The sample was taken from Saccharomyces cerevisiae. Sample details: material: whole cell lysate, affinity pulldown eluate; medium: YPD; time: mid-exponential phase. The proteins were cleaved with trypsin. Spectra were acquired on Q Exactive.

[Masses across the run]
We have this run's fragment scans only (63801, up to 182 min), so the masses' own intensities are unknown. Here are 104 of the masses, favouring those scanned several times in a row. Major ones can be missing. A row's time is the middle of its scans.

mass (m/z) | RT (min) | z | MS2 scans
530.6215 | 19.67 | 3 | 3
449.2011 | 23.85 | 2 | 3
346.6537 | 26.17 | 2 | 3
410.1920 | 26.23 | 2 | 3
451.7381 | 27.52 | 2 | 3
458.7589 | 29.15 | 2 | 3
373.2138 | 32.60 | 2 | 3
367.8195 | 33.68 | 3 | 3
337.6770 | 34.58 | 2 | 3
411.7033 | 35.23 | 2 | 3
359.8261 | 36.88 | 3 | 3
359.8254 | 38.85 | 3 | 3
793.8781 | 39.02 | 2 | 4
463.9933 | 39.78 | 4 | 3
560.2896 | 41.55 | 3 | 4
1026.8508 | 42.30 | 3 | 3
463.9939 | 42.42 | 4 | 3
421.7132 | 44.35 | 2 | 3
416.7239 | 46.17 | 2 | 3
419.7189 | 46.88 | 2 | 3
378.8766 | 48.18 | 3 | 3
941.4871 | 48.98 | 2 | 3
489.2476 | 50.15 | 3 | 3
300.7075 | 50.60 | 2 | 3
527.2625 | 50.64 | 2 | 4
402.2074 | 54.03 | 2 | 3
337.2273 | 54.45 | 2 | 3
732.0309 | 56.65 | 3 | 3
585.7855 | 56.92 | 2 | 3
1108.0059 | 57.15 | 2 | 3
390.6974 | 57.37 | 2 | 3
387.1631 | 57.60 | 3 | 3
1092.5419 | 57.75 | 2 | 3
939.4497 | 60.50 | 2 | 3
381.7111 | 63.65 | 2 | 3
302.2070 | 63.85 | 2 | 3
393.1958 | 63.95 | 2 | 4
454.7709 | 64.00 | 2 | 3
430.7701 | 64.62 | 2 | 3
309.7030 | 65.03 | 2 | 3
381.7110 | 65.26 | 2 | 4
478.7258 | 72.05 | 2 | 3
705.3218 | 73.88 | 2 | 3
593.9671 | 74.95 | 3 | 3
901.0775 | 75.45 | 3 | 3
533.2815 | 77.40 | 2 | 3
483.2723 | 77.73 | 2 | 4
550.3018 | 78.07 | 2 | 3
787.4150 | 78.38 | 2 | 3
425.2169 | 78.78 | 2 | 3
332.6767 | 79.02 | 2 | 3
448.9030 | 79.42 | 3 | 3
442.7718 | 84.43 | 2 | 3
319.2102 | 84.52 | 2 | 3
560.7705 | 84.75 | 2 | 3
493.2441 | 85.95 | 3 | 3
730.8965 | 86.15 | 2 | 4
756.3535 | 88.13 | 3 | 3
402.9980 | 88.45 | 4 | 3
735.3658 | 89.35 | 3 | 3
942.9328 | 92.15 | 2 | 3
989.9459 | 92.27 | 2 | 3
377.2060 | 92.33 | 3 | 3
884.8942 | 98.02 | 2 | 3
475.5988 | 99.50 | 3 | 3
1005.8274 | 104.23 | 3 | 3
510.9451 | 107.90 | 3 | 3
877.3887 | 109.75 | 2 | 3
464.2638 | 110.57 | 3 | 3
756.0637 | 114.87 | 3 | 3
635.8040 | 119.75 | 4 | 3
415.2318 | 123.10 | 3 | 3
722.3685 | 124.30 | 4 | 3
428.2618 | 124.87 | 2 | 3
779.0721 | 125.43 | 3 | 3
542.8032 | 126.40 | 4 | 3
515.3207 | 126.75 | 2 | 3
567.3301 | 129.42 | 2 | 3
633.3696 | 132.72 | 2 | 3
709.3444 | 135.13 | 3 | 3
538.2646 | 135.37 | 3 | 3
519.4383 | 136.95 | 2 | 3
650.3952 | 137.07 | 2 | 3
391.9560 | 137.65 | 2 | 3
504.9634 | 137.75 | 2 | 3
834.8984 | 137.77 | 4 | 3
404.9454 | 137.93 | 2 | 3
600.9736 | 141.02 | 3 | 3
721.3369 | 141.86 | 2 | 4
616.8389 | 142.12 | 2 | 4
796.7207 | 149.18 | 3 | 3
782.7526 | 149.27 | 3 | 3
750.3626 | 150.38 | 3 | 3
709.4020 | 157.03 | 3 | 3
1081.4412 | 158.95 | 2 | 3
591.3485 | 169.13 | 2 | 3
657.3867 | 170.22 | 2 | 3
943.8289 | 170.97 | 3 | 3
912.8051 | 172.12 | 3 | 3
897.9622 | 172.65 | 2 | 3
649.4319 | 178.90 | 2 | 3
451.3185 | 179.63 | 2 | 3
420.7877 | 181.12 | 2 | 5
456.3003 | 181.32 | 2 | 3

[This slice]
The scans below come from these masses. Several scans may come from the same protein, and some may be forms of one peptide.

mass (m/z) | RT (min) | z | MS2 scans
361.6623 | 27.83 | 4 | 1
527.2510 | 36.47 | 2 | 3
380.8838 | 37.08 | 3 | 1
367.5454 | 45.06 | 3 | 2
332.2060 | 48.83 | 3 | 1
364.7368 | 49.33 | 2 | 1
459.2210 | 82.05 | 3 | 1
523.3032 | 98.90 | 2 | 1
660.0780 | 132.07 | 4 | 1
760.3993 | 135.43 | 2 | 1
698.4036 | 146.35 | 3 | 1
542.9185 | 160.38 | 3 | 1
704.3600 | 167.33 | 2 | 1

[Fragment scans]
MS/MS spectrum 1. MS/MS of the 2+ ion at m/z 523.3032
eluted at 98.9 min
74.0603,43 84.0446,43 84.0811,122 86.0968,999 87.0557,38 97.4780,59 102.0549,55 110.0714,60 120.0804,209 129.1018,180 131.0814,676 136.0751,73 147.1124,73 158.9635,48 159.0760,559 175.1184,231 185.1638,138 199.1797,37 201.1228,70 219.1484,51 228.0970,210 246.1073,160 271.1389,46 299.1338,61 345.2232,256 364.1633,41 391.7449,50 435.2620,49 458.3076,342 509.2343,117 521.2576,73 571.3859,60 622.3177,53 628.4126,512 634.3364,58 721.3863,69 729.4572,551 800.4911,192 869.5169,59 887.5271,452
Ion assignments: 175.1184 (y1 +R); 345.2232 (y3 +GL); 458.3076 (y4 +L); 571.3859 (y5 +I); 628.4126 (y6 +G); 729.4572 (y7 +T); 800.4911 (y8 +A); 887.5271 (y9 +S); 159.0760 (b2 +SA); 246.1073 (b3 +S); 391.7449 (y8-H2O^2+); 869.5169 (y9-H2O); 435.2620 (y9-H2O^2+); 228.0970 (b3-H2O); 299.1338 (b4-H2O); 131.0814 (a2); 74.0603 (T immonium); 86.0968 (L/I immonium)
Best candidate: SASATGILGLR [0.99]
From: Ubiquitin ligase-binding protein BUL1 (BUL1, P48524)

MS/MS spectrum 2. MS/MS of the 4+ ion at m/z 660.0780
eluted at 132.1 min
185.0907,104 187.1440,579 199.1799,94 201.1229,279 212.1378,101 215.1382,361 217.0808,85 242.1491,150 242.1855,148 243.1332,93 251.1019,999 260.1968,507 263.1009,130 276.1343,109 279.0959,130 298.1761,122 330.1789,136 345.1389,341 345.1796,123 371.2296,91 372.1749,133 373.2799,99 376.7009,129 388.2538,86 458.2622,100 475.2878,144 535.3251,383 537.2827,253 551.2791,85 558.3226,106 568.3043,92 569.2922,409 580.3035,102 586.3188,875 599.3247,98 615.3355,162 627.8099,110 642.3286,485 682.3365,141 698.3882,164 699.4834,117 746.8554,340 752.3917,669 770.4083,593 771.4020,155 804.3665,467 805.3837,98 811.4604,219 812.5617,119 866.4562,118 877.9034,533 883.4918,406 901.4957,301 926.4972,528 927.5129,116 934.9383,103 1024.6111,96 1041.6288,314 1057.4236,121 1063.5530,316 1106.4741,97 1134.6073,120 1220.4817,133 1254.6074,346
Ion assignments: 260.1968 (y2 +IK); 388.2538 (y3 +Q); 535.3251 (y4 +F); 698.3882 (y5 +Y); 811.4604 (y6 +L); 926.4972 (y7 +D); 1063.5530 (y8 +H); 1134.6073 (y9 +A); 682.3365 (y11^2+ +ND); 746.8554 (y12^2+ +E); 804.3665 (y13^2+ +D); 877.9034 (y14^2+ +F); 242.1855 (b2 +KI); 458.2622 (b4 +SE); 586.3188 (b5 +Q); 770.4083 (b7 +PS); 883.4918 (b8 +I); 371.2296 (y3-NH3); 568.3043 (b5-H2O); 569.2922 (b5-NH3); 752.3917 (b7-H2O); 376.7009 (b7-H2O^2+); 866.4562 (b8-NH3); 558.3226 (a5); 185.0907 (int(PS)); 201.1229 (int(IS)); 217.0808 (int(SE)); 242.1491 (int(QI)); 263.1009 (int(FD)); 276.1343 (int(FQ)); 298.1761 (int(PSI)); 345.1389 (int(SEQ))
Best candidate: KISEQPSIFDENDAHDLYFQIK [0.99]
From: Translocation protein SEC66 (SEC66, P33754)

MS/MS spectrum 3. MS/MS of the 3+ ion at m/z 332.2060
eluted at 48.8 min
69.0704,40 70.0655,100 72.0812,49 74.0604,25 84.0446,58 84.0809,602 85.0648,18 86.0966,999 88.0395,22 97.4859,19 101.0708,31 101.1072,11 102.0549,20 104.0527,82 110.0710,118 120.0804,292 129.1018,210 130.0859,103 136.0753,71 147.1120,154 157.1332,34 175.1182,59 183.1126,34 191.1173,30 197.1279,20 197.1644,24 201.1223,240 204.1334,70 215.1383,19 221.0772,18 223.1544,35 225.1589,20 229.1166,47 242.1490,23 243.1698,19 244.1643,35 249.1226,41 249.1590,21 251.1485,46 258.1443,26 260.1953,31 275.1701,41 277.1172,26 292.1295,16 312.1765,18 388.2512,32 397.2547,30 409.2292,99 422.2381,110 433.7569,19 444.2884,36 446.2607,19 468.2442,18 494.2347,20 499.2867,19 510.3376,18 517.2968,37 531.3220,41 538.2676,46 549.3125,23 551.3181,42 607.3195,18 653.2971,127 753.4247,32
Ion assignments: 147.1120 (y1 +K); 74.0604 (y1^2+); 260.1953 (y2 +I); 397.2547 (y3 +H); 510.3376 (y4 +L); 753.4247 (y6 +DQ); 433.7569 (y7^2+ +L); 129.1018 (y1-H2O); 130.0859 (y1-NH3); 243.1698 (y2-NH3); 225.1589 (b2-NH3); 468.2442 (b4-NH3); 101.1072 (a1); 494.2347 (int(DQLH)); 84.0446 (Q-NH3 immonium); 84.0809 (K-NH3 immonium); 86.0966 (L/I immonium); 88.0395 (D immonium); 101.0708 (Q immonium); 110.0710 (H immonium)
Best candidate: KLDQLHIK [0.99]
From: Ubiquitin ligase-binding protein BUL1 (BUL1, P48524)

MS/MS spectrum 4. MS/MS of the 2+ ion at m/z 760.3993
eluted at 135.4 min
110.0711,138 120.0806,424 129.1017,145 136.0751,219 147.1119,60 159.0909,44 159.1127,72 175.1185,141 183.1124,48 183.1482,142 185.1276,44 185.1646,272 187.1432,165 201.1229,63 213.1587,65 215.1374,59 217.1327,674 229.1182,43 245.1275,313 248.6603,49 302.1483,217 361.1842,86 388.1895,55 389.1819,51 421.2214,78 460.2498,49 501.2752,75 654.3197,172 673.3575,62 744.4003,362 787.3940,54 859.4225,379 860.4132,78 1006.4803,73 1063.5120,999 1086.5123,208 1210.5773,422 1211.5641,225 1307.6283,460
Ion assignments: 175.1185 (y1 +R); 361.1842 (y3 +GE); 460.2498 (y4 +V); 673.3575 (y6 +NV); 744.4003 (y7 +A); 859.4225 (y8 +D); 1006.4803 (y9 +F); 1063.5120 (y10 +G); 1210.5773 (y11 +F); 1307.6283 (y12 +P); 654.3197 (y12^2+); 213.1587 (b2 +VI); 185.1646 (a2); 217.1327 (int(PF-CO)); 245.1275 (int(PF)); 302.1483 (int(PFG)); 120.0806 (F immonium)
Best candidate: VIPFGFDANVVGER [0.99]
From: Ubiquitin ligase-binding protein BUL1 (BUL1, P48524)

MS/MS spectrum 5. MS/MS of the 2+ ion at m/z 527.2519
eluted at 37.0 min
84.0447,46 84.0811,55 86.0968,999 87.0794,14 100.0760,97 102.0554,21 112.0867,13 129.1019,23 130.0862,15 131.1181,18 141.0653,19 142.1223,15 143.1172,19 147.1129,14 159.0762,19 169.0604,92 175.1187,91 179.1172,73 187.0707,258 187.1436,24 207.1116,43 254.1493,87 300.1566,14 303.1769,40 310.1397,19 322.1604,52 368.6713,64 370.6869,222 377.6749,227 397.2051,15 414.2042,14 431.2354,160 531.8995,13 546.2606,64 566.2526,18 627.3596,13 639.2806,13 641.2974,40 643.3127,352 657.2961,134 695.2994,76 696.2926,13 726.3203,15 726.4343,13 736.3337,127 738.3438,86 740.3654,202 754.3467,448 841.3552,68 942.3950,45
Ion assignments: nothing assigned
Best candidate: none found

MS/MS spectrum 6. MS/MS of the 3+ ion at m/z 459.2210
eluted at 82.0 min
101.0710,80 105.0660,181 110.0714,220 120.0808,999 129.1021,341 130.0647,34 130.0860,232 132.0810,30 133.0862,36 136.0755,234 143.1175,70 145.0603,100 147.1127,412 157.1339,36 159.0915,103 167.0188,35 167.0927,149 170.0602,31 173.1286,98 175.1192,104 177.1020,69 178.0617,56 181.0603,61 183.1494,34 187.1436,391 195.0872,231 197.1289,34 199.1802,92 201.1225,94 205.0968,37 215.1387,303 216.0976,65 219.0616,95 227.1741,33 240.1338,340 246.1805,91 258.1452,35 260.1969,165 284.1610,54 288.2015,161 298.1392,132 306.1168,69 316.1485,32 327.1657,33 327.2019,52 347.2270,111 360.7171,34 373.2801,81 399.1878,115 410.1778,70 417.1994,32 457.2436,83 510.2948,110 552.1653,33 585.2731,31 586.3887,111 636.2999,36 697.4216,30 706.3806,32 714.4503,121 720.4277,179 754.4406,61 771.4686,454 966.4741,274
Ion assignments: 147.1127 (y1 +K); 246.1805 (y2 +V); 347.2270 (y3 +T); 510.2948 (y4 +Y); 720.4277 (y6 +PL); 360.7171 (y6^2+); 966.4741 (y8 +PC[Methylthio]); 216.0976 (b2 +SQ); 410.1778 (b4 +GH); 129.1021 (y1-H2O); 130.0860 (y1-NH3); 636.2999 (y11-NH3^2+); 101.0710 (Q immonium); 110.0714 (H immonium); 136.0755 (Y immonium)
Best candidate: SQGHPC[Methylthio]PLYTVK [0.99]
From: Ferulic acid decarboxylase 1 (FDC1, Q03034)

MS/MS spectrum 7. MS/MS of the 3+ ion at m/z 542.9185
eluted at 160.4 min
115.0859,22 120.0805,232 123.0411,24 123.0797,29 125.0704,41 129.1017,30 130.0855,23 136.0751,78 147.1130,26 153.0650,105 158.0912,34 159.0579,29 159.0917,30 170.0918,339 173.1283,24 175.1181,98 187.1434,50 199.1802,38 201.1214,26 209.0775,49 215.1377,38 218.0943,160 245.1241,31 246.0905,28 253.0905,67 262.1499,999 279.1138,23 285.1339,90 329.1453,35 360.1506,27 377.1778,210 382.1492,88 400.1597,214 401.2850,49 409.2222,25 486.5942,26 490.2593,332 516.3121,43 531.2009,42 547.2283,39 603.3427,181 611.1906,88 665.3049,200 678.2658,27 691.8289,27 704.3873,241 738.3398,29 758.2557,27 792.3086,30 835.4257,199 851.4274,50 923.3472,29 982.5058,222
Ion assignments: 175.1181 (y1 +R); 262.1499 (y2 +S); 377.1778 (y3 +D); 490.2593 (y4 +L); 603.3427 (y5 +L); 704.3873 (y6 +T); 835.4257 (y7 +M); 982.5058 (y8 +F); 246.0905 (b2 +NM); 792.3086 (b6); 923.3472 (b7 +M); 158.0912 (y1-NH3); 245.1241 (y2-NH3); 360.1506 (y3-NH3); 218.0943 (a2); 187.1434 (int(TL-CO)); 215.1377 (int(TL)); 253.0905 (int(DH)); 279.1138 (int(MF)); 285.1339 (int(HF)); 400.1597 (int(FDH)); 531.2009 (int(MFDH)); 547.2283 (int(FDHF)); 120.0805 (F immonium)
Best candidate: NMFDHFMTLLDSR [0.99]
From: 1,3-beta-glucan synthase component GSC2 (GSC2, P40989)

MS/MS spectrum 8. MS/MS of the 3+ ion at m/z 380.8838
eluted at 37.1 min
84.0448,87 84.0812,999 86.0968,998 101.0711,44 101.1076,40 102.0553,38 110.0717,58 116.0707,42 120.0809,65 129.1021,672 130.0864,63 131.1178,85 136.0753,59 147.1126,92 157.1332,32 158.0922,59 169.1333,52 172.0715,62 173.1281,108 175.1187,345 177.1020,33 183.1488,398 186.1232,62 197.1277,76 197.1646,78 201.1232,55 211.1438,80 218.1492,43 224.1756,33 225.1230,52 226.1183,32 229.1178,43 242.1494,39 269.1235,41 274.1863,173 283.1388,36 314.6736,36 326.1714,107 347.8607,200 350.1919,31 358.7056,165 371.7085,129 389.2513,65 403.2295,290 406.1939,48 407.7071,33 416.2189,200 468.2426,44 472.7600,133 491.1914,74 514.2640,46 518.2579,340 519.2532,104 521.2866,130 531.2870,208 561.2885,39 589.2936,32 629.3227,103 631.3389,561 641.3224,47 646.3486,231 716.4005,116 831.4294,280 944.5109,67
Ion assignments: 175.1187 (y1 +R); 274.1863 (y2 +V); 403.2295 (y3 +E); 531.2870 (y4 +Q); 716.4005 (y6 +GK); 358.7056 (y6^2+); 831.4294 (y7 +D); 416.2189 (y7^2+); 944.5109 (y8 +I); 472.7600 (y8^2+); 521.2866 (y9^2+ +P); 347.8607 (y9^3+); 197.1277 (b2 +VP); 158.0922 (y1-NH3); 514.2640 (y4-NH3); 350.1919 (y6-NH3^2+); 407.7071 (y7-NH3^2+); 169.1333 (a2); 326.1714 (int(PID)); 84.0448 (E-H2O immonium); 84.0812 (K-NH3 immonium); 86.0968 (L/I immonium); 101.0711 (Q immonium); 101.1076 (K immonium); 102.0553 (E immonium)
Best candidate: VPIDGKQEVR [0.99]
From: Plasma membrane-associated coenzyme Q6 reductase PGA3 (PGA3, Q12746)

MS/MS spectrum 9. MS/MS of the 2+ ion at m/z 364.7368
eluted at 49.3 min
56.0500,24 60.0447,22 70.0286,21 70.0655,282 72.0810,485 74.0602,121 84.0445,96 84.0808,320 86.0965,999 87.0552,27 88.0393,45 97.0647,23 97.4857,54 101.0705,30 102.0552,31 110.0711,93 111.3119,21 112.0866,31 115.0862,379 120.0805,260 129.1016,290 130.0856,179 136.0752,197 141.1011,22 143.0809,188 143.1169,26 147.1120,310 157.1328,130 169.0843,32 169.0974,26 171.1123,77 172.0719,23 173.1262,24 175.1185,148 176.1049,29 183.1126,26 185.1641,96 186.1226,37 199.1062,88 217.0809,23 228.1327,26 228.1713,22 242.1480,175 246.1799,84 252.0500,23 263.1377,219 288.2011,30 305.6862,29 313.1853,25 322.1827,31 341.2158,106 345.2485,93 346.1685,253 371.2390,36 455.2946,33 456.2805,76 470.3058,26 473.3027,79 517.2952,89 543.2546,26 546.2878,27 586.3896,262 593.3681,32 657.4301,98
Ion assignments: 147.1120 (y1 +K); 246.1799 (y2 +V); 345.2485 (y3 +V); 473.3027 (y4 +Q); 586.3896 (y5 +L); 657.4301 (y6 +A); 143.0809 (b2 +AA); 129.1016 (y1-H2O); 130.0856 (y1-NH3); 455.2946 (y4-H2O); 456.2805 (y4-NH3); 115.0862 (a2); 228.1713 (a3); 228.1327 (int(QV)); 242.1480 (int(LQ)); 313.1853 (int(ALQ)); 341.2158 (int(LQV)); 72.0810 (V immonium); 84.0445 (Q-NH3 immonium); 84.0808 (K-NH3 immonium); 86.0965 (L/I immonium); 101.0705 (Q immonium)
Best candidate: AALQVVK [0.99]
From: Lon protease homolog, mitochondrial (PIM1, P36775)

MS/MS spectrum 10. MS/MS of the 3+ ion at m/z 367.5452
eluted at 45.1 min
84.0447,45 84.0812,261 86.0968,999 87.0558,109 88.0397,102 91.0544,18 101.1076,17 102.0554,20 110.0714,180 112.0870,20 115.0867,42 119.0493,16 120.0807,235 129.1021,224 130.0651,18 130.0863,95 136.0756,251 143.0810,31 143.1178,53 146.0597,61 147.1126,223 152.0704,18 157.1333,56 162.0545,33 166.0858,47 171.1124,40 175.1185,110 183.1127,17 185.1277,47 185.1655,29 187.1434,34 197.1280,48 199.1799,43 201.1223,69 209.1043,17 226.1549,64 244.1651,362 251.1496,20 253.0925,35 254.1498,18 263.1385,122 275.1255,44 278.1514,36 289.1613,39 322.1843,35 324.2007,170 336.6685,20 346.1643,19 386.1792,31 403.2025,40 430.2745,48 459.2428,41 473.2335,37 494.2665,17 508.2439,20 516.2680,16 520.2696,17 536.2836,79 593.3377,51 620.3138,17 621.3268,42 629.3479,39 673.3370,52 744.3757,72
Ion assignments: 147.1126 (y1 +K); 244.1651 (y2 +P); 494.2665 (y9^2+); 185.1277 (b2 +IA); 322.1843 (b3 +H); 459.2428 (b4 +H); 629.3479 (b6 +LG); 129.1021 (y1-H2O); 130.0863 (y1-NH3); 226.1549 (y2-H2O); 157.1333 (a2); 143.1178 (int(LG-CO)); 171.1124 (int(LG)); 251.1496 (int(HL)); 275.1255 (int(HH)); 84.0812 (K-NH3 immonium); 86.0968 (L/I immonium); 88.0397 (D immonium); 101.1076 (K immonium); 110.0714 (H immonium)
Best candidate: IAHHLGLDPK [0.99]
From: Ferulic acid decarboxylase 1 (FDC1, Q03034)

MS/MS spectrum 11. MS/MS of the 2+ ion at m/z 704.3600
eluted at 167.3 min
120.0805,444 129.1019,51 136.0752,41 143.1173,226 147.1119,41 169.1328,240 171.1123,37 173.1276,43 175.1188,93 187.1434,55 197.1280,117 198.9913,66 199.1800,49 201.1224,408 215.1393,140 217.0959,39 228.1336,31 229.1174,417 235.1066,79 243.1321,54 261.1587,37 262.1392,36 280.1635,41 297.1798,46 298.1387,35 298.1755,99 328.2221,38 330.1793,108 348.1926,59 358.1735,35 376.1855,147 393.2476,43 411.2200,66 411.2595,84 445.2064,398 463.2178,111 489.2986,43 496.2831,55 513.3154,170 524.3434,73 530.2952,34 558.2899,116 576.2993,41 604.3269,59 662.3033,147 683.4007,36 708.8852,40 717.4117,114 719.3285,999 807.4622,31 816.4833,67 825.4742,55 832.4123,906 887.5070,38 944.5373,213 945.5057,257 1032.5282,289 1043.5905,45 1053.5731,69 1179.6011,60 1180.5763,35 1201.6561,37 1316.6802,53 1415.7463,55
Ion assignments: 175.1188 (y1 +R); 513.3154 (y5); 662.3033 (y6 +C[Methylthio]); 719.3285 (y7 +G); 832.4123 (y8 +L); 945.5057 (y9 +I); 1032.5282 (y10 +S); 1179.6011 (y11 +F); 229.1174 (b2 +DL); 376.1855 (b3 +F); 463.2178 (b4 +S); 576.2993 (b5 +I); 496.2831 (y5-NH3); 358.1735 (b3-H2O); 445.2064 (b4-H2O); 558.2899 (b5-H2O); 201.1224 (a2); 348.1926 (a3); 217.0959 (int(FS-H2O)); 235.1066 (int(FS)); 261.1587 (int(LF)); 120.0805 (F immonium)
Best candidate: DLFSILGC[Methylthio]PAGLR [0.99]
From: Ferulic acid decarboxylase 1 (FDC1, Q03034)
Probable second peptide in the scan: GIPVTLIVDSAVGAVIDKVDK [z=3] - 147.1119 (y1); 171.1123 (b2); 262.1392 (y2); 489.2986 (y4); 604.3269 (y5); 717.4117 (y6); 816.4833 (y7); 944.5373 (y9)

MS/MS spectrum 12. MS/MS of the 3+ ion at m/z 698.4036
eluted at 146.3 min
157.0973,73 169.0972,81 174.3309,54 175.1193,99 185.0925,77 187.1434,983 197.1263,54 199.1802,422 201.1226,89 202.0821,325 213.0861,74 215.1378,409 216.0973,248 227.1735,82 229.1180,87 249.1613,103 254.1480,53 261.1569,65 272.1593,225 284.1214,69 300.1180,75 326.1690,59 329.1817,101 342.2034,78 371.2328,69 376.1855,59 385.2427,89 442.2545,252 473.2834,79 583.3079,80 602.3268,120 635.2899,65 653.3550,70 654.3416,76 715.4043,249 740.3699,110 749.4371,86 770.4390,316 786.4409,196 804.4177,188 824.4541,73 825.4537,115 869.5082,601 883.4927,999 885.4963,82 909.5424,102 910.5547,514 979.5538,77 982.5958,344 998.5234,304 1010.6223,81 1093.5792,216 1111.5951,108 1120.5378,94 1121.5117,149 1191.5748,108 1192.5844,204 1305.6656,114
Ion assignments: 175.1193 (y1 +R); 473.2834 (y4 +NAL); 602.3268 (y5 +E); 715.4043 (y6 +L); 786.4409 (y7 +A); 883.4927 (y8 +P); 442.2545 (y8^2+); 998.5234 (y9 +D); 1111.5951 (y10 +L); 770.4390 (b7); 869.5082 (b8 +V); 982.5958 (b9 +I); 1093.5792 (y10-H2O); 653.3550 (b6-H2O); 654.3416 (b6-NH3); 284.1214 (int(DPA)); 326.1690 (int(LDP)); 342.2034 (int(ILD))
Best candidate: KLVNESVVILDPALENALR [0.99]
From: mRNA export factor GLE1 (GLE1, Q12315)

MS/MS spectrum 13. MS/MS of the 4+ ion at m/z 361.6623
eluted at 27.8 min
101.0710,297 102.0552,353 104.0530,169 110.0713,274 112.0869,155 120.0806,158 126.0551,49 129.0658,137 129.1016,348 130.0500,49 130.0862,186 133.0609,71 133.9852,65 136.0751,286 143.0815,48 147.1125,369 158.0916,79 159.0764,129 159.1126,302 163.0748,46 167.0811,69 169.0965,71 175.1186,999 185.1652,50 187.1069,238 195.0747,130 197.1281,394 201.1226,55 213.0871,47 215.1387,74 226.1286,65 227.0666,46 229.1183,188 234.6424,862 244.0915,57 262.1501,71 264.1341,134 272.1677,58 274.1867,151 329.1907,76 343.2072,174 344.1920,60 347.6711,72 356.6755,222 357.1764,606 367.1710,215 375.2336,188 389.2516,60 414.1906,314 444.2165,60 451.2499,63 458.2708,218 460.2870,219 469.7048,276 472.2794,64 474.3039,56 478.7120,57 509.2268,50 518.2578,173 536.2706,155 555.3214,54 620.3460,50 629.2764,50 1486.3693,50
Ion assignments: 175.1186 (y1 +R); 234.6424 (y3^2+ +HR); 356.6755 (y5^2+ +ED); 414.1906 (y6^2+ +D); 478.7120 (y7^2+ +E); 229.1183 (b2 +ID); 357.1764 (b3 +Q); 158.0916 (y1-NH3); 451.2499 (y3-NH3); 226.1286 (y3-NH3^2+); 347.6711 (y5-H2O^2+); 469.7048 (y7-H2O^2+); 201.1226 (a2); 101.0710 (Q immonium); 102.0552 (E immonium); 104.0530 (M immonium); 110.0713 (H immonium); 112.0869 (R-NH3 immonium)
Best candidate: IDQMEDEDHRR [0.99]
From: Nucleoside transporter FUN26 (FUN26, P31381)

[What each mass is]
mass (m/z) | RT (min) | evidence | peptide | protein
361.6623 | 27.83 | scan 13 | IDQMEDEDHRR | FUN26
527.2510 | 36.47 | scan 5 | no label | -
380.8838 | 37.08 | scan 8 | VPIDGKQEVR | PGA3
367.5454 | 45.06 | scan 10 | IAHHLGLDPK | FDC1
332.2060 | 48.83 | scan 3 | KLDQLHIK | BUL1
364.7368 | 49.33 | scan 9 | AALQVVK | PIM1
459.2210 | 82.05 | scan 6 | SQGHPC[Methylthio]PLYTVK | FDC1
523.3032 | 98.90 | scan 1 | SASATGILGLR | BUL1
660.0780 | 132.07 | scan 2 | KISEQPSIFDENDAHDLYFQIK | SEC66
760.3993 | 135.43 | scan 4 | VIPFGFDANVVGER | BUL1
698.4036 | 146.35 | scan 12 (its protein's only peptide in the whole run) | KLVNESVVILDPALENALR | GLE1 (rests on one peptide)
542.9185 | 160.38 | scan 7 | NMFDHFMTLLDSR | GSC2
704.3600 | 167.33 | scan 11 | DLFSILGC[Methylthio]PAGLR | FDC1

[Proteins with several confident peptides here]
- Scans 1, 3 and 4: 3 peptides of Ubiquitin ligase-binding protein BUL1 (BUL1, P48524). These scans cover residues 68-78, 483-496 and 558-565 of its 976 residues.
- Scans 6, 10 and 11: 3 peptides of Ferulic acid decarboxylase 1 (FDC1, Q03034). These scans cover residues 62-74, 84-93 and 293-304 of its 503 residues.